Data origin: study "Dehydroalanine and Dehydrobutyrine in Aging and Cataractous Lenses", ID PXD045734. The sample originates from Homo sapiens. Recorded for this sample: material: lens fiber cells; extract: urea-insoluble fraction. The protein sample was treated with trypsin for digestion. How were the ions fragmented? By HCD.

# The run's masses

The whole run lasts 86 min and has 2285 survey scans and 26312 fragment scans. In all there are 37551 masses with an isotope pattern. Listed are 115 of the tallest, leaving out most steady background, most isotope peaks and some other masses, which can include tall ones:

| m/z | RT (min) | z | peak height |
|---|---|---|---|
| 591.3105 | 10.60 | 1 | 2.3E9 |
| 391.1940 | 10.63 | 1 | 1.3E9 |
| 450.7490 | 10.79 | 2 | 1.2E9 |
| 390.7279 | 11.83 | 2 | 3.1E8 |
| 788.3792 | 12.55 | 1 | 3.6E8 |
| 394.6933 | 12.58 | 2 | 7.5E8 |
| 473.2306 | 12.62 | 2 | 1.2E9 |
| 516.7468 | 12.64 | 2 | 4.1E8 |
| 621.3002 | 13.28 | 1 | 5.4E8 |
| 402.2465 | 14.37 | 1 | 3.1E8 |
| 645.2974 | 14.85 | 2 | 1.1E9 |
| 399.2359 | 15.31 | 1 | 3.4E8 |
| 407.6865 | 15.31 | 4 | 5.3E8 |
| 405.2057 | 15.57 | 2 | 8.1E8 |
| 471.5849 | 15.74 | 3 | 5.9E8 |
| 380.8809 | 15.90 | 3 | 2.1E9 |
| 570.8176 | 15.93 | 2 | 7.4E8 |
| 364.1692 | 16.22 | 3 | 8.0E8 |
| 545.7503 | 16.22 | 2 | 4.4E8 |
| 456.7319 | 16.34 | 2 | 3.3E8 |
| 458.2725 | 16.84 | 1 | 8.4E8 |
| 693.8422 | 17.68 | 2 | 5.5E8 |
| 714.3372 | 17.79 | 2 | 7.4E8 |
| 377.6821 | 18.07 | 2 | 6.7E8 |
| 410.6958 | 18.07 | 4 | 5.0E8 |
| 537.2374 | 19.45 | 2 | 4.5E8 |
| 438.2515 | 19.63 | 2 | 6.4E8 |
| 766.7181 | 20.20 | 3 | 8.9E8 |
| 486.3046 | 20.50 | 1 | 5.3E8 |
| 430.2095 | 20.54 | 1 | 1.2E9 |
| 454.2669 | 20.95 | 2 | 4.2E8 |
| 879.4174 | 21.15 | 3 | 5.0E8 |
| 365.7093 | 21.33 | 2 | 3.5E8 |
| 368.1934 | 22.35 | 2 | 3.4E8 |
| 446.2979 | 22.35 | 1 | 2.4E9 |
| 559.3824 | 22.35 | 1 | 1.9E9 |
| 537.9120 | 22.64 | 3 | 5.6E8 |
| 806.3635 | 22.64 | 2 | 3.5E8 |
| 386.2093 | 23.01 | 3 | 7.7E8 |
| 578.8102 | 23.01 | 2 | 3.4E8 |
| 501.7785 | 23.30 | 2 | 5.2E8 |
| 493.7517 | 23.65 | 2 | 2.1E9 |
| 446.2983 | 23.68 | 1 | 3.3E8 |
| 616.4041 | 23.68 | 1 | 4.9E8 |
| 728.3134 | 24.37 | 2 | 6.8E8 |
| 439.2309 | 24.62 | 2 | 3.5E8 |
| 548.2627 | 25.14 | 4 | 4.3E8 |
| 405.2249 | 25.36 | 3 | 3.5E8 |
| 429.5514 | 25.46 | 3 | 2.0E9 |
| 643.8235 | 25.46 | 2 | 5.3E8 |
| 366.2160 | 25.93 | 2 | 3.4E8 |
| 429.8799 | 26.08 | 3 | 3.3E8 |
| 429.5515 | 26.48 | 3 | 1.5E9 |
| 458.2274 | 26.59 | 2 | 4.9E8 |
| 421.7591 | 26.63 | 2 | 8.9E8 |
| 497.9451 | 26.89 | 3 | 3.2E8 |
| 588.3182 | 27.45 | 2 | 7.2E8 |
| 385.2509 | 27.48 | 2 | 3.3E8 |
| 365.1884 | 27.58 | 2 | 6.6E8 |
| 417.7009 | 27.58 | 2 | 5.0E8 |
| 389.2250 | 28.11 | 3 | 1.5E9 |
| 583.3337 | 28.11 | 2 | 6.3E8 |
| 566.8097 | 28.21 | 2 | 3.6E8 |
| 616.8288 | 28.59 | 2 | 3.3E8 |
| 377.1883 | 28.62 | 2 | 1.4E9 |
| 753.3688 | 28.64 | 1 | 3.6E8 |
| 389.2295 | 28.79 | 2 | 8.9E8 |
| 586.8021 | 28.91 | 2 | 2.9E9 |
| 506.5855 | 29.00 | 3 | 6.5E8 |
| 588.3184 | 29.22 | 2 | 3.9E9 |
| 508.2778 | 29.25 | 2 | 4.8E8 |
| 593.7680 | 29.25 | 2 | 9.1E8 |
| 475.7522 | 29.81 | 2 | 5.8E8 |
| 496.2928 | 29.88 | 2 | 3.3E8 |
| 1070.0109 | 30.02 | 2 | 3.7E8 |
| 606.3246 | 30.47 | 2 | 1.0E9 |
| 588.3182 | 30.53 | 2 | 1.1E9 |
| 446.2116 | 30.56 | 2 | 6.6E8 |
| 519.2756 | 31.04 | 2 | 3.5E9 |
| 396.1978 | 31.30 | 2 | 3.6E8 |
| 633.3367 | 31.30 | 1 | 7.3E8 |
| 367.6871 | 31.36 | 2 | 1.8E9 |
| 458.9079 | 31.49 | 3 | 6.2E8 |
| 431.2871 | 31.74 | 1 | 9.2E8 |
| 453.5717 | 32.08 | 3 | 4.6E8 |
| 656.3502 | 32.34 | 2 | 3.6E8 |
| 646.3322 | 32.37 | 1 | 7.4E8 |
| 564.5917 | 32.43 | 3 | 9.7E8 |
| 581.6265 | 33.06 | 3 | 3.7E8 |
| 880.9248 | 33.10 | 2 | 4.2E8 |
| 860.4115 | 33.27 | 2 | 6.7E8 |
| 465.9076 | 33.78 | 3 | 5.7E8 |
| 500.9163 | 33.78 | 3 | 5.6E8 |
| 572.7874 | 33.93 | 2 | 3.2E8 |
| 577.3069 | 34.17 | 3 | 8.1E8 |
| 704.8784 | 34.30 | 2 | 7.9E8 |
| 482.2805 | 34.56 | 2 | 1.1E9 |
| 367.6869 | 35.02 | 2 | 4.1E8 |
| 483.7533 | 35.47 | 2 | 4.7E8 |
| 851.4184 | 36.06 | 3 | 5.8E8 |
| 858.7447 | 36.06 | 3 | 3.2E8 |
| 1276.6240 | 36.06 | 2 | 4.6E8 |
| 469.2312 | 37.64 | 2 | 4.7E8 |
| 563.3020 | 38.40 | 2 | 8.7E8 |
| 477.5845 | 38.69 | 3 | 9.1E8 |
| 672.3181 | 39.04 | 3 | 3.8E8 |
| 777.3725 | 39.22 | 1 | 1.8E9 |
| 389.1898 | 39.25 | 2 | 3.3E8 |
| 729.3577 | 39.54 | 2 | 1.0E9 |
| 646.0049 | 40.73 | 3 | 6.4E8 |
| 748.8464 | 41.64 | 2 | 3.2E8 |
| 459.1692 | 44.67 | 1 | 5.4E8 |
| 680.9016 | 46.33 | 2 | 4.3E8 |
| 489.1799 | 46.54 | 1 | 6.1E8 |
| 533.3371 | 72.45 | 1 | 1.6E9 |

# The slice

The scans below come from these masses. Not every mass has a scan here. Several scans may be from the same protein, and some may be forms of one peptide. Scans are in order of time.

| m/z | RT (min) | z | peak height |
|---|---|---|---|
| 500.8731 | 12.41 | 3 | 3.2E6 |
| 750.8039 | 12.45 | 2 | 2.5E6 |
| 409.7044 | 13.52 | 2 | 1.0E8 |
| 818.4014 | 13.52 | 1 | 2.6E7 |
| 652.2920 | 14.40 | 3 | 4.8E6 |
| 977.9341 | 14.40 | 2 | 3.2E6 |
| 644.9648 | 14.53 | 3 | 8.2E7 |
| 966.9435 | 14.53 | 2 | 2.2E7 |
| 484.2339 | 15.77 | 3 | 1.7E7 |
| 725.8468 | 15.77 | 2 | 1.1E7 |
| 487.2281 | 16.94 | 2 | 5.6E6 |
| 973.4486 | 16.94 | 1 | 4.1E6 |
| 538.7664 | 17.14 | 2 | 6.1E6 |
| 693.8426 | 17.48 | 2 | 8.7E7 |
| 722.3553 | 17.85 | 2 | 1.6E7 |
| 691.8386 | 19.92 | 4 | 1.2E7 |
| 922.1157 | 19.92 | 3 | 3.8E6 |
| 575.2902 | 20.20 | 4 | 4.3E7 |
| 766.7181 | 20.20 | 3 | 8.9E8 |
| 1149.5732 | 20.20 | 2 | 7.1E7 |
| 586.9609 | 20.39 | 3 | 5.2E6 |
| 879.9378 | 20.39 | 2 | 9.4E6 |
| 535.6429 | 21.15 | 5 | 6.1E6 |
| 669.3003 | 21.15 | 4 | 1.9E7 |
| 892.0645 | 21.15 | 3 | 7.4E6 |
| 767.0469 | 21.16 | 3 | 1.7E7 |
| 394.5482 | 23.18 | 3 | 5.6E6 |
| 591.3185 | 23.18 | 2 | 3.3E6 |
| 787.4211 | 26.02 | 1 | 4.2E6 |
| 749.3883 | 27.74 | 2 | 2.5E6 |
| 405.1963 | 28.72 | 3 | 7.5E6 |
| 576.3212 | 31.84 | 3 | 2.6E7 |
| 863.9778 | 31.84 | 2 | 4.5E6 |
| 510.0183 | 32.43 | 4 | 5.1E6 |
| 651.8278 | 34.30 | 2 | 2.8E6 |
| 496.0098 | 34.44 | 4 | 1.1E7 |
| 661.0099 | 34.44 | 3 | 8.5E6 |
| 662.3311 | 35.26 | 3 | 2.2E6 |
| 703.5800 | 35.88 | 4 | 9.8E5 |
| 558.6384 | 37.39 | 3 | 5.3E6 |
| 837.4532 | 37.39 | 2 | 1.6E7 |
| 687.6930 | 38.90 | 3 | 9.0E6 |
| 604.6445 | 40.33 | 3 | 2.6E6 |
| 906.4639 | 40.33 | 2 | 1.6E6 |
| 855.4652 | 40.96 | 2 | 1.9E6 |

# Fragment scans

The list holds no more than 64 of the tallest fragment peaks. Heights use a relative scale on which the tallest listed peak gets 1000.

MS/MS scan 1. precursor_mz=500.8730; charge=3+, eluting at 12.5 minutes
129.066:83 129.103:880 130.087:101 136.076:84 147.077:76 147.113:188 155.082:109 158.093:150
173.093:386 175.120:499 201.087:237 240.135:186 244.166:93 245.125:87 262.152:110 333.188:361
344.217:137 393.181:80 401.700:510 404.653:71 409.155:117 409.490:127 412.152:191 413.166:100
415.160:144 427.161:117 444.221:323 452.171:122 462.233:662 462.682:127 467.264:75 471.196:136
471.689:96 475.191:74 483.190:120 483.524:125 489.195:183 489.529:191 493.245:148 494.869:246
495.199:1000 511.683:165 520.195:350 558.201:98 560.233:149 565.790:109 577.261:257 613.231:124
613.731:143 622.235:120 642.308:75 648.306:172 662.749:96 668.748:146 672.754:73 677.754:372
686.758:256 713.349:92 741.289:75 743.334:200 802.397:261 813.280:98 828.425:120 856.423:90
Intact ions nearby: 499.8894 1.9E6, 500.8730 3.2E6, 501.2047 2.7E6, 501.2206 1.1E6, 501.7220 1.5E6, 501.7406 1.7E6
Fragment matches: imm Y (136.076) | y1-NH3 (158.093) | int(EA-CO) (173.093) | y1 (175.120) | int(EA) (201.087) | b2-H2O (240.135) | y2-NH3 (245.125) | y2 (262.152) | y3 (333.188) | y7²⁺ (393.181) | y10³⁺ (415.160) | b6²⁺ (427.161) | y4-H2O (444.221) | y4 (462.233) | b7²⁺ (462.682) | prec-H2O³⁺ (494.869) | prec-NH3³⁺ (495.199) | b8-NH3²⁺ (511.683) | b8²⁺ (520.195) | y9²⁺ (558.201) | y5-NH3 (560.233) | y5 (577.261) | y10-H2O²⁺ (613.231) | y10-NH3²⁺ (613.731) | y10²⁺ (622.235) | y6 (648.306) | y11-H2O²⁺ (677.754) | y11²⁺ (686.758)
Call: KEQYEHADEASR + a calcium ion in place of two protons (+37.947 Da) (site open) - 0.90

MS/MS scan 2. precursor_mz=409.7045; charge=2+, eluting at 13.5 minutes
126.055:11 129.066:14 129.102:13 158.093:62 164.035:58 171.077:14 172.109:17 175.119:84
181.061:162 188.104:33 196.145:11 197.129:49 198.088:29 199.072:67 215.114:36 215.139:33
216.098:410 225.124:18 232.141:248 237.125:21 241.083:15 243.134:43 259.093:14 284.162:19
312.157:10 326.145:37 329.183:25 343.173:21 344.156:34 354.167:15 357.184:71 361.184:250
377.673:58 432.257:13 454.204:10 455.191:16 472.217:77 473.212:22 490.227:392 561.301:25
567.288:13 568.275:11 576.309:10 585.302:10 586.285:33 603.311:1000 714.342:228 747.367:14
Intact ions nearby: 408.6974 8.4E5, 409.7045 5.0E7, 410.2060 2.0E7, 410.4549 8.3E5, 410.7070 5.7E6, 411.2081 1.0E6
Fragment matches: y1-NH3 (158.093) | y1 (175.119) | a2 (188.104) | b2-H2O (198.088) | b2-NH3 (199.072) | y2-NH3 (215.114) | int(LE-CO) (215.139) | b2 (216.098) | int(LE-H2O) (225.124) | y2 (232.141) | int(EE-H2O) (241.083) | int(LE) (243.134) | int(EE) (259.093) | b3-NH3 (312.157) | b3 (329.183) | y3-H2O (343.173) | y3-NH3 (344.156) | y6-H2O²⁺ (357.184) | y3 (361.184) | y4-H2O (472.217) | y4 (490.227) | y5-H2O (585.302) | y5-NH3 (586.285) | y5 (603.311) | y6-NH3 (714.342)
Call: SQLEEGR - 0.99

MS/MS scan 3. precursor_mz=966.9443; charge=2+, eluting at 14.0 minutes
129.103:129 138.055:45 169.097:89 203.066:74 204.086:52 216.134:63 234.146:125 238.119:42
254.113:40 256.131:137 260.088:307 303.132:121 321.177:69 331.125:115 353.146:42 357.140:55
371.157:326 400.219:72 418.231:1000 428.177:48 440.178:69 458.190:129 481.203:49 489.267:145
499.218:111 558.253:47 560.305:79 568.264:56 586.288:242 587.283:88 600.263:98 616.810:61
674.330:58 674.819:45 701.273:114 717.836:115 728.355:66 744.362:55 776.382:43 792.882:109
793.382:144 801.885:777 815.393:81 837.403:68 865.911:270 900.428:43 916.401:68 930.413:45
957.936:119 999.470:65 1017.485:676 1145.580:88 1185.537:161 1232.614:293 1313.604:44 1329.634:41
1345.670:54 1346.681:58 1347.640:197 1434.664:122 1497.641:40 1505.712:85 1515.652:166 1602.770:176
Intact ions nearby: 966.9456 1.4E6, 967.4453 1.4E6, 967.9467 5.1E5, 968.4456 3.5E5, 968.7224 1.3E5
Fragment matches: y1-H2O (129.103) | int(AP) (169.097) | b2 (203.066) | y2-H2O (216.134) | y2 (234.146) | int(PAS-H2O) (238.119) | int(PAS) (256.131) | b3 (260.088) | a4 (303.132) | y3 (321.177) | b4 (331.125) | int(PASD) (371.157) | y4-H2O (400.219) | y4 (418.231) | b5 (428.177) | int(PASDS) (458.190) | b6-H2O (481.203) | y5 (489.267) | b6 (499.218) | y6 (560.305) | y13²⁺ (616.810) | y14²⁺ (674.330) | b8 (701.273) | y15²⁺ (717.836) | y8 (776.382) | y17-H2O²⁺ (792.882) | y17-H2O²⁺ 13C (793.382) | y17²⁺ (801.885) | y18²⁺ (837.403) | y19²⁺ (865.911) | b10 (916.401) | prec-H2O²⁺ (957.936) | y11-H2O (999.470) | y11 (1017.485) | y12 (1145.580) | y13 (1232.614) | y14-H2O (1329.634) | y14 (1347.640) | y15 (1434.664) | b17-H2O (1497.641) | y16 (1505.712) | b17 (1515.652) | y17 (1602.770)
Call: SDGAPASDSKPGSSEAAPSSK - 0.99

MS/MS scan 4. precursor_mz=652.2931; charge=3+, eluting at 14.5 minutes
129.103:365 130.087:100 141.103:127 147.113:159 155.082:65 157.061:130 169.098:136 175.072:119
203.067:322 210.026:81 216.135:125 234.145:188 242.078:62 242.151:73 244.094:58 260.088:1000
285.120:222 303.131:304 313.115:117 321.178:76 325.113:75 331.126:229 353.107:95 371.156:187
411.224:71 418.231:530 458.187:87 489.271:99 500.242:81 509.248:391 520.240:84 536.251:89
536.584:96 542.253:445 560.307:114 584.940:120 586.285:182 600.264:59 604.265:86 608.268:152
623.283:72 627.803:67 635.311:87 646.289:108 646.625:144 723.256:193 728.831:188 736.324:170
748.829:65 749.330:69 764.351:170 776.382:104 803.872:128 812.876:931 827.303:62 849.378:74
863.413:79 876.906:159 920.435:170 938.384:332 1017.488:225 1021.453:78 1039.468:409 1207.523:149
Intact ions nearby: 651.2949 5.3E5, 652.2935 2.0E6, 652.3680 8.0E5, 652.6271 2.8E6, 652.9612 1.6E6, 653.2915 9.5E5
Relative to scan 3, the neutral mass is about 21.98 Da heavier. Shared peaks include scan 3's b4, y2, y3, y4, y5, y6, y8 and y11. Moved by the same mass, divided by the ion's charge: that scan's b8 to 723.256, b10 to 938.384, y15²⁺ to 728.831, y17²⁺ to 812.876, y19²⁺ to 876.906.
Fragment matches: y1-H2O (129.103) | y1-NH3 (130.087) | int(AP-CO) (141.103) | y1 (147.113) | int(PG) (155.082) | int(AP) (169.098) | a2 (175.072) | b2 (203.067) | y2-H2O (216.135) | y2 (234.145) | b3-H2O (242.078) | int(DGA) (244.094) | b3 (260.088) | a4 (303.131) | b4-H2O (313.115) | y3 (321.178) | b4 (331.126) | y4 (418.231) | int(PGSSE) (458.187) | y5 (489.271) | y11-H2O²⁺ (500.242) | y11²⁺ (509.248) | y6 (560.307) | y19³⁺ (584.940) | int(PASD[Cation:Na]SK) (608.268) | y20³⁺ (623.283) | prec-H2O³⁺ (646.289) | prec-H2O³⁺ 13C (646.625) | b8 (723.256) | y15²⁺ (728.831) | y16²⁺ (764.351) | y8 (776.382) | y17-H2O²⁺ (803.872) | y17²⁺ (812.876) | y9 (863.413) | y19²⁺ (876.906) | y10 (920.435) | b10 (938.384) | y11 (1017.488)
Call: SDGAPASDSKPGSSEAAPSSK + a sodium ion in place of a proton (+21.982 Da) (site open) - 0.90

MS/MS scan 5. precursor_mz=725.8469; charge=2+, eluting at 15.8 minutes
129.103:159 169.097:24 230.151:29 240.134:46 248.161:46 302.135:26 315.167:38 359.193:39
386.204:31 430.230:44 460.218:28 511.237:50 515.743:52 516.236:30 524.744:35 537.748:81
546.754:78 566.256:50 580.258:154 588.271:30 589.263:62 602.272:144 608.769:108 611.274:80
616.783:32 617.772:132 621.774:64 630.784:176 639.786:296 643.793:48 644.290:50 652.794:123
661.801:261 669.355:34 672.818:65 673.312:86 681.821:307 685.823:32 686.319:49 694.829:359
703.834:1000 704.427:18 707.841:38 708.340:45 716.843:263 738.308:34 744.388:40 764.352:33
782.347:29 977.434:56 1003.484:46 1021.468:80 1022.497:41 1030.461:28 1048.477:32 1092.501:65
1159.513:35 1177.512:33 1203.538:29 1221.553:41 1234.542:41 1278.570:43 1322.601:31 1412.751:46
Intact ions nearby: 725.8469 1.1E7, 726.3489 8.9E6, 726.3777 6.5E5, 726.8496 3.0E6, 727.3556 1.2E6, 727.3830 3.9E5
Fragment matches: y1-H2O (129.103) | b2 (230.151) | int(APA) (240.134) | y2 (248.161) | int(TEA) (302.135) | b3 (359.193) | b4 (430.230) | y10²⁺ (511.237) | y11-H2O²⁺ (537.748) | y11²⁺ (546.754) | b12²⁺ (602.272) | y12²⁺ (611.274) | b13-H2O²⁺ (643.793) | b13-NH3²⁺ (644.290) | b13²⁺ (652.794) | y13²⁺ (661.801) | b7 (669.355) | prec-H2O²⁺ (716.843) | y7 (782.347) | y10 (1021.468) | y11 (1092.501) | b12 (1203.538) | y12 (1221.553) | y13 (1322.601)
Call: KTEAPAAPAAQETK and a calcium ion in place of two protons (+37.947 Da), position not fixed by the fragments - 0.90

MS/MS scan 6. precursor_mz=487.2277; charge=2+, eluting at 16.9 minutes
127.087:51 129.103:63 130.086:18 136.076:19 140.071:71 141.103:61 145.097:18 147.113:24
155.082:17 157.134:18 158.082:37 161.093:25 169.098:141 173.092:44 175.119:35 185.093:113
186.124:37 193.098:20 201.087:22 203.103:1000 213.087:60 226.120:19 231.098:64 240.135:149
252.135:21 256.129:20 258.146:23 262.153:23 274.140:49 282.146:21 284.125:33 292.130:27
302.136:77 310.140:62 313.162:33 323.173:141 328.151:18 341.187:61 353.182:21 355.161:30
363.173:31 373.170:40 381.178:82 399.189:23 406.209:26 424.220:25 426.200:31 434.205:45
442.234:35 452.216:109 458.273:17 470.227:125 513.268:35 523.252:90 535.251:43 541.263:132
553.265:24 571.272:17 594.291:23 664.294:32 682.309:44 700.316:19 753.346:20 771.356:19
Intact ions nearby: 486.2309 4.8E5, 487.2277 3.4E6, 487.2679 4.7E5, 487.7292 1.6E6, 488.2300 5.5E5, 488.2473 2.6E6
Fragment matches: int(PA-CO) (141.103) | int(AT-CO) (145.097) | int(AT-H2O) (155.082) | int(PA) (169.098) | int(AT) (173.092) | y2-H2O (185.093) | int(EA) (201.087) | y2 (203.103) | b2-H2O (213.087) | b2 (231.098) | int(PAA) (240.135) | y3-H2O (256.129) | y3 (274.140) | int(ATE-H2O) (284.125) | int(ATE) (302.136) | b3-H2O (310.140) | b3 (328.151) | int(AATE) (373.170) | b4-H2O (381.178) | b4 (399.189) | a5 (442.234) | b5-H2O (452.216) | b5 (470.227) | int(PAATEA) (541.263) | b6-H2O (553.265) | b6 (571.272) | b7-H2O (682.309) | b7 (700.316) | b8-H2O (753.346) | b8 (771.356)
Call: ETPAATEAPS - 0.99

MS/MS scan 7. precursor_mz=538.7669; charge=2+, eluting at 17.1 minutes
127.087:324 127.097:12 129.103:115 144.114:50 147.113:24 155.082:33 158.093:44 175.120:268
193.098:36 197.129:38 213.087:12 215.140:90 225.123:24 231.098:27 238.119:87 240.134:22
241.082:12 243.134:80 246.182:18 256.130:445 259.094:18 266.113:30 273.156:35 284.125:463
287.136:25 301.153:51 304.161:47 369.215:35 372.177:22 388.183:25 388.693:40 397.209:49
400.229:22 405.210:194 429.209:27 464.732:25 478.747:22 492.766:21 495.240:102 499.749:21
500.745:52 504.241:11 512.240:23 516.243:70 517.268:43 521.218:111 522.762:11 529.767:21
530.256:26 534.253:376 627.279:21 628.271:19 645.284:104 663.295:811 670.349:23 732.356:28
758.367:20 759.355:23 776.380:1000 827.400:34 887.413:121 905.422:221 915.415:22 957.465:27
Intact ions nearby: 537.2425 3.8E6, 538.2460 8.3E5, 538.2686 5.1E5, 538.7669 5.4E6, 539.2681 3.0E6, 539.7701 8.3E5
Fragment matches: a1 (144.114) | y1-NH3 (158.093) | y1 (175.120) | int(ET-H2O) (213.087) | int(EI-CO) (215.140) | int(EI-H2O) (225.123) | int(ET) (231.098) | int(EE-H2O) (241.082) | int(EI) (243.134) | int(EE) (259.094) | a2 (273.156) | b2-NH3 (284.125) | y2-NH3 (287.136) | b2 (301.153) | y2 (304.161) | int(EIE) (372.177) | y3-NH3 (388.183) | y6²⁺ (388.693) | b3-NH3 (397.209) | y3 (405.210) | y4-H2O (516.243) | prec-NH3²⁺ (530.256) | y4 (534.253) | y5-H2O (645.284) | y5 (663.295) | y6-H2O (758.367) | y6-NH3 (759.355) | y6 (776.380) | y7-H2O (887.413) | y7 (905.422)
Call: K[Carbamyl]EIEETER - 0.80 / [Carbamyl]-KEIEETER - 0.10
The doubt is over which residue is modified.

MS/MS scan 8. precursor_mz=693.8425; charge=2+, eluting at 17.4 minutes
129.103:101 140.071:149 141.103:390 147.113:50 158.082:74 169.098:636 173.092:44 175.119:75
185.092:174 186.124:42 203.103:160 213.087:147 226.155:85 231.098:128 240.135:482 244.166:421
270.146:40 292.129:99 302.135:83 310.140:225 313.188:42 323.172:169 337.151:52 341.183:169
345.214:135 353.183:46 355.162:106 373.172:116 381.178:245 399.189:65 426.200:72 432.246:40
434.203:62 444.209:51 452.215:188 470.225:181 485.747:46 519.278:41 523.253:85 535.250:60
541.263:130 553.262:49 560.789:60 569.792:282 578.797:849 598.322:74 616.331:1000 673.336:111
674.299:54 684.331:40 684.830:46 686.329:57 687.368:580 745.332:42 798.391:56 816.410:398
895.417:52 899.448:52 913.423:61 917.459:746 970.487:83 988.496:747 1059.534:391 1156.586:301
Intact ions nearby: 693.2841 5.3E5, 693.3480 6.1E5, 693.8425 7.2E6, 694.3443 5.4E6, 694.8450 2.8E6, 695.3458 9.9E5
Compared with scan 6, this peptide measures about 413.23 Da heavier. Shared peaks include scan 6's b2, b4 and b5. Moved by the same mass: that scan's y2 to 616.331 (y6 here), y3 to 687.368 (y7 here).
Fragment matches: y1-H2O (129.103) | int(PA-CO) (141.103) | y1 (147.113) | int(PA) (169.098) | int(AT) (173.092) | int(PS) (185.092) | a2 (203.103) | b2-H2O (213.087) | y2-H2O (226.155) | b2 (231.098) | int(PAA) (240.135) | y2 (244.166) | int(TPA) (270.146) | int(ATE) (302.135) | b3-H2O (310.140) | int(TPAA) (341.183) | y3 (345.214) | int(AATE) (373.172) | b4-H2O (381.178) | b4 (399.189) | y4 (432.246) | b5-H2O (452.215) | b5 (470.225) | y10-H2O²⁺ (485.747) | y5 (519.278) | int(PAATEA) (541.263) | b6-H2O (553.262) | y12-H2O²⁺ (569.792) | y12²⁺ (578.797) | y6-H2O (598.322) | y6 (616.331) | y7 (687.368) | y8 (816.410) | y9-H2O (899.448) | y9 (917.459) | y10-H2O (970.487) | y10 (988.496) | y11 (1059.534) | y12 (1156.586)
Call: ETPAATEAPSSTPK - 0.99

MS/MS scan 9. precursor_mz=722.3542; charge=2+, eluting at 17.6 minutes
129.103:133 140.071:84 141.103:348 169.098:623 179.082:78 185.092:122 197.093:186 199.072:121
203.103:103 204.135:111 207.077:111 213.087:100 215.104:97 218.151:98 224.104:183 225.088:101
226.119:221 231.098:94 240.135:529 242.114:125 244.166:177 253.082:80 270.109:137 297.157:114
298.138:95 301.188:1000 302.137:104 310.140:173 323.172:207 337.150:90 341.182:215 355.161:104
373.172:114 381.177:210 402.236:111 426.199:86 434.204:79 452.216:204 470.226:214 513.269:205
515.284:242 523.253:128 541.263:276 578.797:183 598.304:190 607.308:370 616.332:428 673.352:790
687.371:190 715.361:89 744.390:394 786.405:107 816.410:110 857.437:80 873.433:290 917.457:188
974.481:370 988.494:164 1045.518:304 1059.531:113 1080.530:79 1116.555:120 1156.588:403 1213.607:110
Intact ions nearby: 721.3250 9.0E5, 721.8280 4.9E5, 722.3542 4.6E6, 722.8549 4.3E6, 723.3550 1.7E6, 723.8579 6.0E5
Fragment matches: nothing assigned
Call: unassigned

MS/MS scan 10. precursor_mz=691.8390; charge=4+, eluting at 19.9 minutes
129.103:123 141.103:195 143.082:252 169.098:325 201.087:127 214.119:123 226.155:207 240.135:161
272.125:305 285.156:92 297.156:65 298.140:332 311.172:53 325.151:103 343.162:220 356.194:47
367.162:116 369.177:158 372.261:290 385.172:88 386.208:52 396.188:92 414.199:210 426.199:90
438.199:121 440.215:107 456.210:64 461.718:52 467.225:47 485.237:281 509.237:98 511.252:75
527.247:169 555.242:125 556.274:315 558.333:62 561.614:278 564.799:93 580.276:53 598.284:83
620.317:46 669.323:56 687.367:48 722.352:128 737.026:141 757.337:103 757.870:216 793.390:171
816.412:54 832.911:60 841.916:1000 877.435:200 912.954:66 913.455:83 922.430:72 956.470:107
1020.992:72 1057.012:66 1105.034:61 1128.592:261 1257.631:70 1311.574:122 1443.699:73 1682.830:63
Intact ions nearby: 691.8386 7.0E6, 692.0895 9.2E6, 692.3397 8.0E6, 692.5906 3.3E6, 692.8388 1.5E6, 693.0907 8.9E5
Fragment matches: y1-H2O (129.103) | int(AP-CO) (141.103) | b2 (143.082) | int(AP) (169.098) | int(AE) (201.087) | int(AAA) (214.119) | int(PK) (226.155) | int(AAP) (240.135) | b3 (272.125) | int(AAAA) (285.156) | int(PAAG) (297.156) | int(PAE) (298.140) | int(AAAP) (311.172) | b4-H2O (325.151) | b4 (343.162) | int(APAE) (369.177) | y3 (372.261) | int(PAES) (385.172) | b5-H2O (396.188) | b5 (414.199) | int(PAAGE) (426.199) | int(PAESA) (456.210) | b6-H2O (467.225) | b6 (485.237) | int(PAESAA) (527.247) | int(PAAGEE) (555.242) | b7 (556.274) | y16³⁺ (561.614) | y10²⁺ (564.799) | y11-H2O²⁺ (620.317) | y6 (687.367) | y13²⁺ (722.352) | y22³⁺ (737.026) | y14²⁺ (757.870) | y15²⁺ (793.390) | y7 (816.412) | y16-H2O²⁺ (832.911) | y16²⁺ (841.916) | y17²⁺ (877.435) | y18²⁺ (912.954) | y18²⁺ 13C (913.455) | b11-H2O (922.430) | y19²⁺ (956.470) | y20²⁺ (1020.992) | y22²⁺ (1105.034) | y10 (1128.592) | y11 (1257.631) | y13 (1443.699) | y16 (1682.830)
Call: AAEAAAAPAESAAPAAGEEPSKEEGEPKK - 0.99

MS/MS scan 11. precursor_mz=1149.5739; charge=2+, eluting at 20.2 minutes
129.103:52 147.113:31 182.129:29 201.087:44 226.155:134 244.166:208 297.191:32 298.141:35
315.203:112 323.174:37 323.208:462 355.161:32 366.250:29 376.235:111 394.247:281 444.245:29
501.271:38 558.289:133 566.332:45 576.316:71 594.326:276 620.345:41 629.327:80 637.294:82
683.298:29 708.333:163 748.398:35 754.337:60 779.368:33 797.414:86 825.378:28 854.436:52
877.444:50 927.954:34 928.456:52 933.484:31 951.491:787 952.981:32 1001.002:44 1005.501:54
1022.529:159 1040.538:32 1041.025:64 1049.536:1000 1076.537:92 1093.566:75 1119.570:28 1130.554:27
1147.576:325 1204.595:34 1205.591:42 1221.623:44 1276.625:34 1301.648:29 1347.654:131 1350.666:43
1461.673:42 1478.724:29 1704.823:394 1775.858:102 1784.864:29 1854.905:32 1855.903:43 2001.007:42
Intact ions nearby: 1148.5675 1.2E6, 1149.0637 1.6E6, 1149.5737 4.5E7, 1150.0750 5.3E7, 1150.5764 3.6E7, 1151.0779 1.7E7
Fragment matches: y1-H2O (129.103) | y1 (147.113) | b2 (201.087) | y2-H2O (226.155) | y2 (244.166) | y3-H2O (297.191) | b3 (298.141) | y3 (315.203) | int(APGP) (323.174) | int(PPK) (323.208) | int(PEQ) (355.161) | int(PPKA) (394.247) | y4 (444.245) | y5 (501.271) | y6 (558.289) | a6 (566.332) | b6-H2O (576.316) | b6 (594.326) | int(PPKAPE) (620.345) | y7 (629.327) | int(PEQEQA) (683.298) | y9 (797.414) | y10 (854.436) | b20²⁺ (927.954) | b20²⁺ 13C (928.456) | y11-H2O (933.484) | y11 (951.491) | y21²⁺ (1001.002) | y12-NH3 (1005.501) | y12 (1022.529) | y22-H2O²⁺ (1040.538) | y22-NH3²⁺ (1041.025) | y22²⁺ (1049.536) | y13 (1093.566) | y14-NH3 (1204.595) | b11 (1205.591) | y14 (1221.623) | b12 (1276.625) | b13 (1347.654) | y15 (1350.666) | y16 (1478.724) | y18 (1704.823) | y19 (1775.858) | b20 (1854.905) | b20 13C (1855.903) | y21 (2001.007)
Call: AEPPKAPEQEQAAPGPAAGGEAPK - 0.99

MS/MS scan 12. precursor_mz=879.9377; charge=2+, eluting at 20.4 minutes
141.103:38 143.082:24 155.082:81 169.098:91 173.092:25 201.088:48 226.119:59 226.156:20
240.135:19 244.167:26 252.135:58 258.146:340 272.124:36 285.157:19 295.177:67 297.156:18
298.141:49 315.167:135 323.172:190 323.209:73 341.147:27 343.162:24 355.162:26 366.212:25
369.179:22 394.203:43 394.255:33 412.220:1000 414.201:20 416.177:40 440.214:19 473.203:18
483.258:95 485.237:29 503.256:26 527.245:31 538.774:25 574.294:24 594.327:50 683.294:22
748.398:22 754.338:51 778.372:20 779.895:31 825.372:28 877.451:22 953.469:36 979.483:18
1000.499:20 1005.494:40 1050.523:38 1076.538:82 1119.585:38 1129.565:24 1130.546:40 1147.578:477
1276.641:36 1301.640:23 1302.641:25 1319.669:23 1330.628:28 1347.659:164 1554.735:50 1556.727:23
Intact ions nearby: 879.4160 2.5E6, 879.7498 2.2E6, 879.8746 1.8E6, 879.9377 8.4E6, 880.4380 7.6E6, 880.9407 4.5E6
Compared with scan 11, this peptide measures about 539.27 Da lighter. The peaks in common include scan 11's b2, b3, b6 and b13. Shifted by that mass, divided by the ion's charge: that scan's y9 to 258.146 (y3 here), y10 to 315.167 (y4 here), y11 to 412.220 (y5 here), y12 to 483.258 (y6 here), y22²⁺ to 779.895 (y16²⁺ here).
Fragment matches: int(AP-CO) (141.103) | y2-H2O (143.082) | int(PG) (155.082) | int(AP) (169.098) | a2 (173.092) | b2 (201.088) | int(APG) (226.119) | int(PK) (226.156) | y3-H2O (240.135) | int(PGP) (252.135) | y3 (258.146) | y4-H2O (297.156) | b3 (298.141) | y4 (315.167) | int(APGP) (323.172) | int(PPK) (323.209) | int(PEQ) (355.162) | y5 (412.220) | y6 (483.258) | b6 (594.327) | y16²⁺ (779.895) | a13 (1319.669) | b13-NH3 (1330.628) | b13 (1347.659)
Call: AEPPKAPEQEQAAPGPAA - 0.85 / AEPPKAPEQQEAAPGPAA - 0.05
The order of two neighbouring residues is in doubt.

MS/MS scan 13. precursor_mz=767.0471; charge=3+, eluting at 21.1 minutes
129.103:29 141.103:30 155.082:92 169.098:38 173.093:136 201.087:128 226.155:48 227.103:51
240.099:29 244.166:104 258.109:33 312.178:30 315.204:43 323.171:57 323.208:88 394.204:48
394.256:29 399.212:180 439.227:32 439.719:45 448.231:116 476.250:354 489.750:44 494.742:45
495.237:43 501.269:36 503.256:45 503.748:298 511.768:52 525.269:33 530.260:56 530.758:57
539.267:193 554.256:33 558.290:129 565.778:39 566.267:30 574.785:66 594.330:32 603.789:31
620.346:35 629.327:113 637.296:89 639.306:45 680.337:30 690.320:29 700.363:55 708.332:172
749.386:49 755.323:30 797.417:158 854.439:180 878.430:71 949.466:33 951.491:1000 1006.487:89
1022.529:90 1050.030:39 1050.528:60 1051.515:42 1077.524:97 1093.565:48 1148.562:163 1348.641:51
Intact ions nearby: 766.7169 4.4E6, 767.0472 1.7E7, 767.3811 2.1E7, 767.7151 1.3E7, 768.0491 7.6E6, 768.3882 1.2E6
Relative to scan 11, this peptide measures about 0.99 Da heavier. The peaks in common include that scan's y5, y6, y7, y9, y10, y11, y12 and y13. Moved by the same mass, divided by the ion's charge: scan 11's b13 to 1348.641, y22²⁺ to 1050.030.
Fragment matches: y1-H2O (129.103) | int(AP-CO) (141.103) | int(PG) (155.082) | int(AP) (169.098) | a2 (173.093) | b2 (201.087) | y2-H2O (226.155) | int(EP) (227.103) | int(EQ-H2O) (240.099) | y2 (244.166) | int(EQ) (258.109) | y3 (315.204) | int(APGP) (323.171) | int(PPK) (323.208) | y9²⁺ (399.212) | y11²⁺ (476.250) | y5 (501.269) | y12-NH3²⁺ (503.256) | y12²⁺ (511.768) | b10-H2O²⁺ (530.260) | b10-H2O²⁺ 13C (530.758) | b10²⁺ (539.267) | y6 (558.290) | b6 (594.330) | b11²⁺ (603.789) | int(PPKAPE) (620.346) | y7 (629.327) | b12²⁺ (639.306) | y8 (700.363) | y9 (797.417) | y10 (854.439) | y11 (951.491) | y12 (1022.529) | y22²⁺ (1050.030) | y22²⁺ 13C (1050.528) | b10 (1077.524) | y13 (1093.565) | b13 (1348.641)
Call: AEPPKAPEQEQ[Deamidated]AAPGPAAGGEAPK - 0.85 / AEPPKAPEQ[Deamidated]EQAAPGPAAGGEAPK - 0.10
The doubt is over which residue is modified.

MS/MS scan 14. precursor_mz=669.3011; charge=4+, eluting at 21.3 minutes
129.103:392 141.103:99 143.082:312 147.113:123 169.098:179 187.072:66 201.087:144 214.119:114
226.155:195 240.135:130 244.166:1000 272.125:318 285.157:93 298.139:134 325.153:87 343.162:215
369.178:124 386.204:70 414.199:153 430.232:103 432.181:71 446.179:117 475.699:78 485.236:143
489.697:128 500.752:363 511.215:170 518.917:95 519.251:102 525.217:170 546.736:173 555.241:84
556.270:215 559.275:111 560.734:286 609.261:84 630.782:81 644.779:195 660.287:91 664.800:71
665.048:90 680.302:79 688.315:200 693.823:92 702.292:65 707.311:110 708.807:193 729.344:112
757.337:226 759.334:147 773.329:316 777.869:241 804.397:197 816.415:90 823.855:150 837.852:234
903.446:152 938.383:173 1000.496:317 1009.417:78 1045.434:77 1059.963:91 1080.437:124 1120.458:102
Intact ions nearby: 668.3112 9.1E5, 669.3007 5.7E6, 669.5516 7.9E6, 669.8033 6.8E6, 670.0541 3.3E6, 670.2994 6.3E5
Against scan 10, the neutral mass is about 90.15 Da lighter. Shared peaks include scan 10's b2, b3, b4, b5, b6 and b7. Moved by the same mass, divided by the ion's charge: scan 10's y22²⁺ to 1059.963 (y21²⁺ here).
Fragment matches: y1-H2O (129.103) | int(AP-CO) (141.103) | b2 (143.082) | y1 (147.113) | int(AP) (169.098) | int(GE) (187.072) | int(AE) (201.087) | int(AAA) (214.119) | y2-H2O (226.155) | int(AAP) (240.135) | y2 (244.166) | b3 (272.125) | int(AAAA) (285.157) | b4-H2O (325.153) | b4 (343.162) | a5 (386.204) | b5 (414.199) | y4 (430.232) | b6 (485.236) | y9²⁺ (500.752) | y15³⁺ (518.917) | y15³⁺ 13C (519.251) | int(PAAGEE) (555.241) | b7 (556.270) | y5 (559.275) | prec-H2O⁴⁺ (664.800) | prec-NH3⁴⁺ (665.048) | y6 (688.315) | y13²⁺ (693.823) | y14²⁺ (729.344) | y15²⁺ (777.869) | y7 (816.415) | y8 (903.446) | y9 (1000.496) | y21²⁺ (1059.963)
Call: AAEAAAAPAESAAPAAGEEPSKEEGEPK, carrying a potassium ion in place of a proton (+37.956 Da) at an undetermined site - 0.90

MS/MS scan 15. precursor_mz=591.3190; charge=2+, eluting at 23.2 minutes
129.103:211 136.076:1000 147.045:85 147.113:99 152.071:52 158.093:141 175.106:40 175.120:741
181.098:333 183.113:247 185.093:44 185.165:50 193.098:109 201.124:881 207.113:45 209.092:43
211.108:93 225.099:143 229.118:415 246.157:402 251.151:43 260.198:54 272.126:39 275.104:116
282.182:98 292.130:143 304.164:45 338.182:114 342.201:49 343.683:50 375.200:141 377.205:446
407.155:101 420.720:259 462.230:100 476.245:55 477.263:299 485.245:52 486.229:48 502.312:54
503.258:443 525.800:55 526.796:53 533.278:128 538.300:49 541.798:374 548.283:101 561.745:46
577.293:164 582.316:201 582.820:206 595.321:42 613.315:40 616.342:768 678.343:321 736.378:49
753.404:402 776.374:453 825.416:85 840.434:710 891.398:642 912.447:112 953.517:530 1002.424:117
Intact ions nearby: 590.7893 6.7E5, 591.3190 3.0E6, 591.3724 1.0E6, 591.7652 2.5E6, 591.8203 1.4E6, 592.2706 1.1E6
Fragment matches: y1-NH3 (158.093) | y1 (175.120) | a2 (201.124) | b2-H2O (211.108) | int(SH) (225.099) | b2 (229.118) | int(HL) (251.151) | y2 (304.164) | int(LSH) (338.182) | b3 (342.201) | y3 (375.200) | y6²⁺ (377.205) | y7²⁺ (420.720) | y8²⁺ (477.263) | y4-H2O (485.245) | y4-NH3 (486.229) | y4 (503.258) | y9²⁺ (526.796) | b5-H2O (548.283) | prec-H2O²⁺ (582.316) | prec-H2O²⁺ 13C (582.820) | y5 (616.342) | y6-NH3 (736.378) | y6 (753.404) | y7 (840.434) | y8 (953.517)
Call: EVLSHLQAQ[Deamidated]R - 0.98

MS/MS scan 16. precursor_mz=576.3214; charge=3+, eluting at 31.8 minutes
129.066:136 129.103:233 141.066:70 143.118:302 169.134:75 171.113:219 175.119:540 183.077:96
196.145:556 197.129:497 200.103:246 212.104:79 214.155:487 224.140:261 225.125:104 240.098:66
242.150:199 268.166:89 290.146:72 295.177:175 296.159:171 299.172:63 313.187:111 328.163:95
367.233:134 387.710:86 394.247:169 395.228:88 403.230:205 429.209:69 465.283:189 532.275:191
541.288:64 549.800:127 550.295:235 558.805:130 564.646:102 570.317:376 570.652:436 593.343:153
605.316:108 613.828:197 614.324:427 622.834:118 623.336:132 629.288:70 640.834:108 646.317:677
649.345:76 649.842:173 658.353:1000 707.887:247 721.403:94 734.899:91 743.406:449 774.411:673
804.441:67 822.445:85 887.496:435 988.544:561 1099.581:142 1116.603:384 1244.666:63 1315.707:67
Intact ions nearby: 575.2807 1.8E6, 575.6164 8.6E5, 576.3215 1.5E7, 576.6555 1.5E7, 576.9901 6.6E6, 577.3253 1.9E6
Fragment matches: int(AV-CO) (143.118) | int(AV) (171.113) | y1 (175.119) | int(AQ) (200.103) | a2 (214.155) | b2-H2O (224.140) | b2-NH3 (225.125) | b2 (242.150) | y2 (290.146) | b3-H2O (295.177) | b3-NH3 (296.159) | int(VAQ) (299.172) | b3 (313.187) | int(AQQ) (328.163) | y6²⁺ (387.710) | b4-H2O (394.247) | b4-NH3 (395.228) | y3 (403.230) | int(AQQT) (429.209) | b5-H2O (465.283) | y4 (532.275) | y9-H2O²⁺ (549.800) | y9-NH3²⁺ (550.295) | y9²⁺ (558.805) | prec-H2O³⁺ (570.317) | prec-H2O³⁺ 13C (570.652) | b6-H2O (593.343) | y10-H2O²⁺ (613.828) | y10-NH3²⁺ (614.324) | y10²⁺ (622.834) | y10²⁺ 13C (623.336) | y5-NH3 (629.288) | y5 (646.317) | y11-H2O²⁺ (649.345) | y11-NH3²⁺ (649.842) | y11²⁺ (658.353) | y12²⁺ (707.887) | b7-H2O (721.403) | y13-NH3²⁺ (734.899) | y13²⁺ (743.406) | y6 (774.411) | b8-H2O (822.445) | y7 (887.496) | y8 (988.544) | y9-NH3 (1099.581) | y9 (1116.603) | y10 (1244.666) | y11 (1315.707)
Call: QLAVAQQTLKNELDR - 0.99

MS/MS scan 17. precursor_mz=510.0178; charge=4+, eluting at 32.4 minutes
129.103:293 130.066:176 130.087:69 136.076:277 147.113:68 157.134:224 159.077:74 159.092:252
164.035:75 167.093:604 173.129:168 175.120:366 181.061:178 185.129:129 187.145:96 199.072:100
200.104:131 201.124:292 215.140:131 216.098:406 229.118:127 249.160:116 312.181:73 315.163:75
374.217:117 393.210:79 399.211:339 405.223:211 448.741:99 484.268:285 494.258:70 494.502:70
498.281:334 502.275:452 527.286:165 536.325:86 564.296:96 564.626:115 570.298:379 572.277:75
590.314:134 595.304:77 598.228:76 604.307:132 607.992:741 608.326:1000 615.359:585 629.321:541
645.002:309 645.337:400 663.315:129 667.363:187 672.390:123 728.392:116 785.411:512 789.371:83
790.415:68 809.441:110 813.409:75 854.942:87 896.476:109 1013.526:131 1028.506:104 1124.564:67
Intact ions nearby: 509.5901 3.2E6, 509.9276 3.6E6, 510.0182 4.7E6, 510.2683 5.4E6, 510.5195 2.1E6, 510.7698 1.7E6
Fragment matches: y1 (175.120) | b2-NH3 (199.072) | b2 (216.098) | y3 (374.217) | y6²⁺ (405.223) | y7²⁺ (448.741) | y12³⁺ (484.268) | y4 (502.275) | y13³⁺ (527.286) | y14³⁺ (570.298) | y15³⁺ (607.992) | y15³⁺ 13C (608.326) | y5 (615.359) | y13²⁺ (790.415) | y6 (809.441) | y14²⁺ (854.942) | y7 (896.476) | b9 (1028.506) | b10-NH3 (1124.564)
Call: SQLEEGREVLSH[Carbamidomethyl]LQAQR - 0.75

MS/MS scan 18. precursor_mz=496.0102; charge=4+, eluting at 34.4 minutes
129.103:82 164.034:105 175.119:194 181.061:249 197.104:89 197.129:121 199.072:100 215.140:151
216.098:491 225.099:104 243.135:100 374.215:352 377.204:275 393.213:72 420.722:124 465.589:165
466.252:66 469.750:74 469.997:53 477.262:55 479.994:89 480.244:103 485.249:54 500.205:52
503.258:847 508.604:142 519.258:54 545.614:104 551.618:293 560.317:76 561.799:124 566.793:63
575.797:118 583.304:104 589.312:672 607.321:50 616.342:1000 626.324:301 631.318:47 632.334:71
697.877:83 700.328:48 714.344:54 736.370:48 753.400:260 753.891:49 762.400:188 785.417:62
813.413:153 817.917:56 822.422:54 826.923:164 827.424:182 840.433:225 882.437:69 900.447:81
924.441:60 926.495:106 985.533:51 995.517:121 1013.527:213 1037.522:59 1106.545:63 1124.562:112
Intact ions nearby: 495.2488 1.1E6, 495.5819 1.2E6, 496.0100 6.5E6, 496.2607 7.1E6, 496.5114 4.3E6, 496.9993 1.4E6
Against scan 15, this peptide measures about 799.39 Da heavier. Recurring here: scan 15's y1, y4, y5, y6, y6²⁺, y7, y7²⁺ and y8²⁺.
Fragment matches: y1 (175.119) | int(SH-CO) (197.104) | b2-NH3 (199.072) | int(LE-CO) (215.140) | b2 (216.098) | int(SH) (225.099) | int(LE) (243.135) | y3 (374.215) | y6²⁺ (377.204) | y7²⁺ (420.722) | y12³⁺ (465.589) | y8²⁺ (477.262) | y4-H2O (485.249) | y4 (503.258) | y13³⁺ (508.604) | y14³⁺ (551.618) | y15³⁺ (589.312) | y5 (616.342) | y12²⁺ (697.877) | y6-NH3 (736.370) | y6 (753.400) | y13-NH3²⁺ (753.891) | y13²⁺ (762.400) | y14-H2O²⁺ (817.917) | y7-H2O (822.422) | y14²⁺ (826.923) | y14²⁺ 13C (827.424) | y7 (840.433) | b10-NH3 (1124.562)
Call: SQLEEGREVLSHLQ[Deamidated]AQR - 0.95

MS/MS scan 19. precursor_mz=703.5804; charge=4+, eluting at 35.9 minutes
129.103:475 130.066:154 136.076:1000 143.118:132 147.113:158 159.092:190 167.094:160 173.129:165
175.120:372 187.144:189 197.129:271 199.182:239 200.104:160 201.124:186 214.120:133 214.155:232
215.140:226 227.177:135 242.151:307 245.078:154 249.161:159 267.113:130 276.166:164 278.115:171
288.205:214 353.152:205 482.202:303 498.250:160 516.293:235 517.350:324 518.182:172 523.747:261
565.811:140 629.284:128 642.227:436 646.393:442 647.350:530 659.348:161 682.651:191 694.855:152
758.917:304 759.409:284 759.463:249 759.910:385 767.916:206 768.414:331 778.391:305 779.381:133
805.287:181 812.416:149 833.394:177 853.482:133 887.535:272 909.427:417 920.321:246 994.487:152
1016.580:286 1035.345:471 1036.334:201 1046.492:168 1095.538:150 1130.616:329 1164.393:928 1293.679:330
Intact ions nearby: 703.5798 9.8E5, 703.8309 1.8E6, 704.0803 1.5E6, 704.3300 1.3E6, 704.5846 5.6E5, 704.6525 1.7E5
Fragment matches: y1-H2O (129.103) | imm Y (136.076) | y1 (147.113) | int(TL-CO) (187.144) | int(TL-H2O) (197.129) | int(IQ-CO) (214.155) | int(TL) (215.140) | int(IQ) (242.151) | int(DE) (245.078) | int(YN) (278.115) | b3 (353.152) | b4 (482.202) | y4 (517.350) | b8²⁺ (518.182) | y9²⁺ (565.811) | b5 (642.227) | y5 (646.393) | y10²⁺ (647.350) | y12-H2O²⁺ (758.917) | y12-NH3²⁺ (759.409) | y6 (759.463) | y12-NH3²⁺ 13C (759.910) | y12²⁺ (767.916) | y12²⁺ 13C (768.414) | b6 (805.287) | y7 (887.535) | b7 (920.321) | y8 (1016.580) | b8 (1035.345) | y9 (1130.616) | b9 (1164.393) | y10 (1293.679)
Call: [Carbamidomethyl]-SAHEC[Carbamidomethyl]YDDEIQLYNEQIETLRK - 0.55 / SAH[Carbamidomethyl]EC[Carbamidomethyl]YDDEIQLYNEQIETLRK - 0.15
The doubt is over which residue is modified.

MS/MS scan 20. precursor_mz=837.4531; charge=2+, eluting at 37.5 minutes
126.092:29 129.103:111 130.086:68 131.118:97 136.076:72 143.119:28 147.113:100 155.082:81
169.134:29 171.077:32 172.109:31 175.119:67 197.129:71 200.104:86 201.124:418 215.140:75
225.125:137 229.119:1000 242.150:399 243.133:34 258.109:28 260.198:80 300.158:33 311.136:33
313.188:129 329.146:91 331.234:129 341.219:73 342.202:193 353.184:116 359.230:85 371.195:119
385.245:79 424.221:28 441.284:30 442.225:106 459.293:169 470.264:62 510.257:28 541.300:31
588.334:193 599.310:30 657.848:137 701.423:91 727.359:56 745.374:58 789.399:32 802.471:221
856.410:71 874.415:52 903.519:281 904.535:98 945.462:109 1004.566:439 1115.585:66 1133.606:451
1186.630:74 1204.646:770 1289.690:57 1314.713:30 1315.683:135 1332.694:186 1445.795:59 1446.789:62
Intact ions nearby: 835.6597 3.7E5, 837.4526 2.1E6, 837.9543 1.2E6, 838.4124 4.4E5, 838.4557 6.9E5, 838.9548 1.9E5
Fragment matches: y1-H2O (129.103) | y1-NH3 (130.086) | y1 (147.113) | int(QA-CO) (172.109) | int(TL-H2O) (197.129) | int(QA) (200.104) | a2 (201.124) | int(TL) (215.140) | int(EL-H2O) (225.125) | b2 (229.119) | int(LQ) (242.150) | int(EL) (243.133) | int(EQ) (258.109) | y2 (260.198) | int(LQA) (313.188) | int(QAQ[Deamidated]) (329.146) | y3 (331.234) | b3 (342.202) | int(ELQ-H2O) (353.184) | int(ELQ) (371.195) | y4-H2O (441.284) | y4 (459.293) | b4 (470.264) | b5 (541.300) | y5 (588.334) | y12-H2O²⁺ (657.848) | y6 (701.423) | y7 (802.471) | y8 (903.519) | y9 (1004.566) | y10-H2O (1115.585) | y10 (1133.606) | y11-H2O (1186.630) | y11 (1204.646) | y12-NH3 (1315.683) | y12 (1332.694) | y13 (1445.795) | y13 13C (1446.789)
Call: VELQAQ[Deamidated]TTTLEQAIK - 0.99

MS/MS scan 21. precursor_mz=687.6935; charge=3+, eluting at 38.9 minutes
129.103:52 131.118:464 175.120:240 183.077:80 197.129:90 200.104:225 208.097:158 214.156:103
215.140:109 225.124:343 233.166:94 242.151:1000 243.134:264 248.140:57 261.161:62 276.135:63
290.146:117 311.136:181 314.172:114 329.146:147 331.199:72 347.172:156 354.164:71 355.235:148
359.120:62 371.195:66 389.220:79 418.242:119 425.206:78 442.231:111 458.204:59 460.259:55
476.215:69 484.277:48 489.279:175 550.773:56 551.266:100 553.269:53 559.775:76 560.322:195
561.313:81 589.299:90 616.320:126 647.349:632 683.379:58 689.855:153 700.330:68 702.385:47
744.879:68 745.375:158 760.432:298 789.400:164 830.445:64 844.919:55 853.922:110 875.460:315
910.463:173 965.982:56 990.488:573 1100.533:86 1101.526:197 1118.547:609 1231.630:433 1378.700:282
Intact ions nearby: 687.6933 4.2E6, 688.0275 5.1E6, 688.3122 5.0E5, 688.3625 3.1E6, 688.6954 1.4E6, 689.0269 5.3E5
Fragment matches: y1 (175.120) | int(AQ) (200.104) | a2 (214.156) | int(LE-CO) (215.140) | b2-NH3 (225.124) | int(FL-CO) (233.166) | b2 (242.151) | int(LE) (243.134) | int(QF-CO) (248.140) | int(FL) (261.161) | int(QF) (276.135) | y2 (290.146) | int(EAQ-H2O) (311.136) | int(LEA) (314.172) | int(EAQ) (329.146) | int(AQF) (347.172) | b3 (355.235) | int(QDD) (359.120) | int(QLE) (371.195) | int(QFL) (389.220) | y3 (418.242) | int(QLEA) (442.231) | int(AQFL) (460.259) | int(EAQF) (476.215) | b4 (484.277) | y4 (489.279) | y10-H2O²⁺ (550.773) | y10-NH3²⁺ (551.266) | y10²⁺ (559.775) | y5 (560.322) | y11²⁺ (616.320) | y6 (647.349) | b6 (683.379) | y12²⁺ (689.855) | y13-H2O²⁺ (744.879) | y13-NH3²⁺ (745.375) | y7 (760.432) | y14²⁺ (789.400) | b7 (830.445) | y15-H2O²⁺ (844.919) | y15²⁺ (853.922) | y8 (875.460) | y16²⁺ (910.463) | y17-NH3²⁺ (965.982) | y9 (990.488) | y10-H2O (1100.533) | y10-NH3 (1101.526) | y10 (1118.547) | y11 (1231.630) | y12 (1378.700)
Call: LQLEAQFLQDDISAAKDR - 0.99

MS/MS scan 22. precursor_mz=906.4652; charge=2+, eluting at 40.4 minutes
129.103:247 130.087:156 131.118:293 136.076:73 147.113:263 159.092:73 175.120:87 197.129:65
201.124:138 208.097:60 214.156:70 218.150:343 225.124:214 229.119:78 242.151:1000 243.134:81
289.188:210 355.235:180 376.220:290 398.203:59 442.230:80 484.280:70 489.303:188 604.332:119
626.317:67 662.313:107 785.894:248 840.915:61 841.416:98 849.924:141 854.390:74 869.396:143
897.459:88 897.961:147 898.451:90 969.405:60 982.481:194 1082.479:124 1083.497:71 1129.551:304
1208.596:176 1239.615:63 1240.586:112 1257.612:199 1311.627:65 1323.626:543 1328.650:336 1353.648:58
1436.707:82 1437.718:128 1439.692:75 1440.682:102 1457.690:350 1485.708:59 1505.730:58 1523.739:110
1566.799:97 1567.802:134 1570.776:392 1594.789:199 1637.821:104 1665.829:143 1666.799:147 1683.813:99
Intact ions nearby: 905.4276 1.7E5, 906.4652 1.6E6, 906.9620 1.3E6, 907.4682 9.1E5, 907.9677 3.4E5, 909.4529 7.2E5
Relative to scan 21, the neutral mass is about 249.14 Da lighter. Shared peaks include scan 21's b2, b3 and b4. Moved by the same mass, divided by the ion's charge: that scan's y10 to 869.396 (y8 here), y11 to 982.481 (y9 here), y12 to 1129.551 (y10 here), y16²⁺ to 785.894 (y14²⁺ here).
Fragment matches: y1-H2O (129.103) | y1-NH3 (130.087) | y1 (147.113) | y2-NH3 (201.124) | a2 (214.156) | y2 (218.150) | b2-NH3 (225.124) | int(DI) (229.119) | b2 (242.151) | int(LE) (243.134) | y3 (289.188) | b3 (355.235) | y4 (376.220) | int(QLEA) (442.230) | b4 (484.280) | y5 (489.303) | y6 (604.332) | y14²⁺ (785.894) | y15-H2O²⁺ (840.915) | y15-NH3²⁺ (841.416) | y15²⁺ (849.924) | y8 (869.396) | prec-H2O²⁺ (897.459) | prec-H2O²⁺ 13C (897.961) | y9 (982.481) | y10 (1129.551) | b10 (1208.596) | y11-NH3 (1240.586) | y11 (1257.612) | y12-NH3 (1311.627) | b11 (1323.626) | y12 (1328.650) | b12 (1436.707) | b12 13C (1437.718) | y13-H2O (1439.692) | y13 (1457.690) | b13-H2O (1505.730) | b13 (1523.739) | y14 (1570.776) | b14 (1594.789) | a15 (1637.821) | b15 (1665.829)
Call: LQLEAQFLQDDISAAK, carrying a sodium ion in place of a proton (+21.982 Da) at an undetermined site - 0.90

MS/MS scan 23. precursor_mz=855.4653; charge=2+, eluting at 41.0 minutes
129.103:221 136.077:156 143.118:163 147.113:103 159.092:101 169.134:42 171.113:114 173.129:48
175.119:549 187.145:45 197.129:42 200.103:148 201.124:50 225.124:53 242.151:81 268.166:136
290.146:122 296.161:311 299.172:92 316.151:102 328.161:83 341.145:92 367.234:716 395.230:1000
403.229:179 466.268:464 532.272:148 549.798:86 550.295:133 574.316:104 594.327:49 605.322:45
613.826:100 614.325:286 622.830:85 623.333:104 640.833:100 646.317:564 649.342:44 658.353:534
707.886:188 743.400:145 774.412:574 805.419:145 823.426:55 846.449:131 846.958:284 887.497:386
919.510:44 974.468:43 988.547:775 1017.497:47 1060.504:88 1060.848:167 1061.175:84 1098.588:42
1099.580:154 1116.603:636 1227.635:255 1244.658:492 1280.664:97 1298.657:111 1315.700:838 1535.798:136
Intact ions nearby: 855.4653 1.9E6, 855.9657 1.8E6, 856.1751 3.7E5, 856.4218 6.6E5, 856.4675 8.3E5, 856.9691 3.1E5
Relative to scan 16, this peptide measures about 17.03 Da lighter. Shared peaks include that scan's y8, y9, y10, y10²⁺, y11, y11²⁺, y12²⁺ and y13²⁺. Shifted by that mass: scan 16's b2 to 225.124, b3 to 296.161.
Fragment matches: int(AV-CO) (143.118) | int(AV) (171.113) | y1 (175.119) | a2 (197.129) | int(AQ) (200.103) | b2 (225.124) | int(AVA) (242.151) | a3 (268.166) | y2 (290.146) | b3 (296.161) | int(VAQ) (299.172) | int(AQQ) (328.161) | a4 (367.234) | b4 (395.230) | y3 (403.229) | b5 (466.268) | y4 (532.272) | y9-H2O²⁺ (549.798) | y9-NH3²⁺ (550.295) | b6 (594.327) | y10-H2O²⁺ (613.826) | y10-NH3²⁺ (614.325) | y10²⁺ (622.830) | y10²⁺ 13C (623.333) | y5 (646.317) | y11-H2O²⁺ (649.342) | y11²⁺ (658.353) | y12²⁺ (707.886) | y13²⁺ (743.400) | y6 (774.412) | b8-H2O (805.419) | b8 (823.426) | prec-H2O²⁺ (846.449) | prec-NH3²⁺ (846.958) | y7 (887.497) | y8 (988.547) | y9-H2O (1098.588) | y9-NH3 (1099.580) | y9 (1116.603) | y10-NH3 (1227.635) | y10 (1244.658) | y11 (1315.700) | b14 (1535.798)
Call: [Gln->pyro-Glu]-QLAVAQQTLKNELDR - 0.99

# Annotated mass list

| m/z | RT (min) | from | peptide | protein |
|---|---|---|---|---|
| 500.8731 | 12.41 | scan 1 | KEQYEHADEASR with a calcium ion in place of two protons (+37.947 Da) (unlocalised) | BFSP1 |
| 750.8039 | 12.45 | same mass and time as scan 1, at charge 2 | KEQYEHADEASR with a calcium ion in place of two protons (+37.947 Da); the site is not settled | BFSP1 |
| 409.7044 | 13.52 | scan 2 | SQLEEGR | BFSP1 |
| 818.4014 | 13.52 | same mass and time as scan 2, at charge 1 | SQLEEGR | BFSP1 |
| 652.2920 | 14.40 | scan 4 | SDGAPASDSKPGSSEAAPSSK with a sodium ion in place of a proton (+21.982 Da) (unlocalised) | BASP1 |
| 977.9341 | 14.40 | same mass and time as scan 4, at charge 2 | SDGAPASDSKPGSSEAAPSSK + a sodium ion in place of a proton (+21.982 Da) (site open) | BASP1 |
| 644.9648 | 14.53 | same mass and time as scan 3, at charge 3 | SDGAPASDSKPGSSEAAPSSK | BASP1 |
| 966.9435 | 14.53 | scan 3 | SDGAPASDSKPGSSEAAPSSK | BASP1 |
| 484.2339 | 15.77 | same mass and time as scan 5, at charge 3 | KTEAPAAPAAQETK + a calcium ion in place of two protons (+37.947 Da) (site open) | BASP1 |
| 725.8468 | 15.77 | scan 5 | KTEAPAAPAAQETK with a calcium ion in place of two protons (+37.947 Da); the site is not settled | BASP1 |
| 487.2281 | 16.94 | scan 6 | ETPAATEAPS | BASP1 |
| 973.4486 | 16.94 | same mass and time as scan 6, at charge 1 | ETPAATEAPS | BASP1 |
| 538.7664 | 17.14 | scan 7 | K[Carbamyl]EIEETER (site uncertain) | BFSP1 |
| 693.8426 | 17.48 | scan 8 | ETPAATEAPSSTPK | BASP1 |
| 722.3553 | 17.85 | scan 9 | no label | - |
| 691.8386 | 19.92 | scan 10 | AAEAAAAPAESAAPAAGEEPSKEEGEPKK | BASP1 |
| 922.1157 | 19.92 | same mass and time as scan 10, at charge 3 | AAEAAAAPAESAAPAAGEEPSKEEGEPKK | BASP1 |
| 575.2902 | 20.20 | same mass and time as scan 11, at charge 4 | AEPPKAPEQEQAAPGPAAGGEAPK | BASP1 |
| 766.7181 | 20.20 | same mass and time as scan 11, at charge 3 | AEPPKAPEQEQAAPGPAAGGEAPK | BASP1 |
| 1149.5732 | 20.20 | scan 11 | AEPPKAPEQEQAAPGPAAGGEAPK | BASP1 |
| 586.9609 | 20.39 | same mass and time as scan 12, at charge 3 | AEPPKAPEQEQAAPGPAA | BASP1 |
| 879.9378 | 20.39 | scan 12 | AEPPKAPEQEQAAPGPAA | BASP1 |
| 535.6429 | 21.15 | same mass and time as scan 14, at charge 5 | AAEAAAAPAESAAPAAGEEPSKEEGEPK and a potassium ion in place of a proton (+37.956 Da), position not fixed by the fragments | BASP1 |
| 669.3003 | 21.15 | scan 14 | AAEAAAAPAESAAPAAGEEPSKEEGEPK, carrying a potassium ion in place of a proton (+37.956 Da) at an undetermined site | BASP1 |
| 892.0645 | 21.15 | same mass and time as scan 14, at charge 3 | AAEAAAAPAESAAPAAGEEPSKEEGEPK with a potassium ion in place of a proton (+37.956 Da); the site is not settled | BASP1 |
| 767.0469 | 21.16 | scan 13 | AEPPKAPEQEQ[Deamidated]AAPGPAAGGEAPK (site uncertain) | BASP1 |
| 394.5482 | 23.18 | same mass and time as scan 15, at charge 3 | EVLSHLQAQ[Deamidated]R | BFSP1 |
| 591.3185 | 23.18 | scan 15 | EVLSHLQAQ[Deamidated]R | BFSP1 |
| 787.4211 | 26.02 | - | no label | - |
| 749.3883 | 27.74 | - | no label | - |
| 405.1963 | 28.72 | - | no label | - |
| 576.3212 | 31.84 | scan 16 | QLAVAQQTLKNELDR | BFSP1 |
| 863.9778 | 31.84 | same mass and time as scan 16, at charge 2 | QLAVAQQTLKNELDR | BFSP1 |
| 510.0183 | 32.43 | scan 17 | SQLEEGREVLSH[Carbamidomethyl]LQAQR (uncertain) | BFSP1, if the peptide is right |
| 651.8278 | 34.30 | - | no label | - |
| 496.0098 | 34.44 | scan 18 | SQLEEGREVLSHLQ[Deamidated]AQR | BFSP1 |
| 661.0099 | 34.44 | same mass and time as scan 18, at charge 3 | SQLEEGREVLSHLQ[Deamidated]AQR | BFSP1 |
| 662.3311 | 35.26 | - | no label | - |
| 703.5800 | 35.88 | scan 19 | [Carbamidomethyl]-SAHEC[Carbamidomethyl]YDDEIQLYNEQIETLRK (uncertain) | BFSP1, if the peptide is right |
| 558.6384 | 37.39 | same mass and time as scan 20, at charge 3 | VELQAQ[Deamidated]TTTLEQAIK | BFSP1 |
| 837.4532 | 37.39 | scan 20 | VELQAQ[Deamidated]TTTLEQAIK | BFSP1 |
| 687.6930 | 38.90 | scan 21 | LQLEAQFLQDDISAAKDR | BFSP1 |
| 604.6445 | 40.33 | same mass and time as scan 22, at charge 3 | LQLEAQFLQDDISAAK plus a sodium ion in place of a proton (+21.982 Da), site not determined | BFSP1 |
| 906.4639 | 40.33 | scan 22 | LQLEAQFLQDDISAAK plus a sodium ion in place of a proton (+21.982 Da), site not determined | BFSP1 |
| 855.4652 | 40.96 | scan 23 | [Gln->pyro-Glu]-QLAVAQQTLKNELDR | BFSP1 |

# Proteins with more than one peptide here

- Scans 1, 2, 7, 15, 16, 18, 20, 21, 22 and 23: 9 peptides of Filensin (BFSP1, Q12934). These scans cover residues 12-23, 158-175, 223-254, 276-283 and 294-308 of its 665 residues. Scans 17 and 19 may belong here too.
- Scans 3, 4, 5, 6, 8, 10, 11, 12, 13 and 14: 8 peptides of Brain acid soluble protein 1 (BASP1, P80723). These scans cover residues 98-198 of its 227 residues.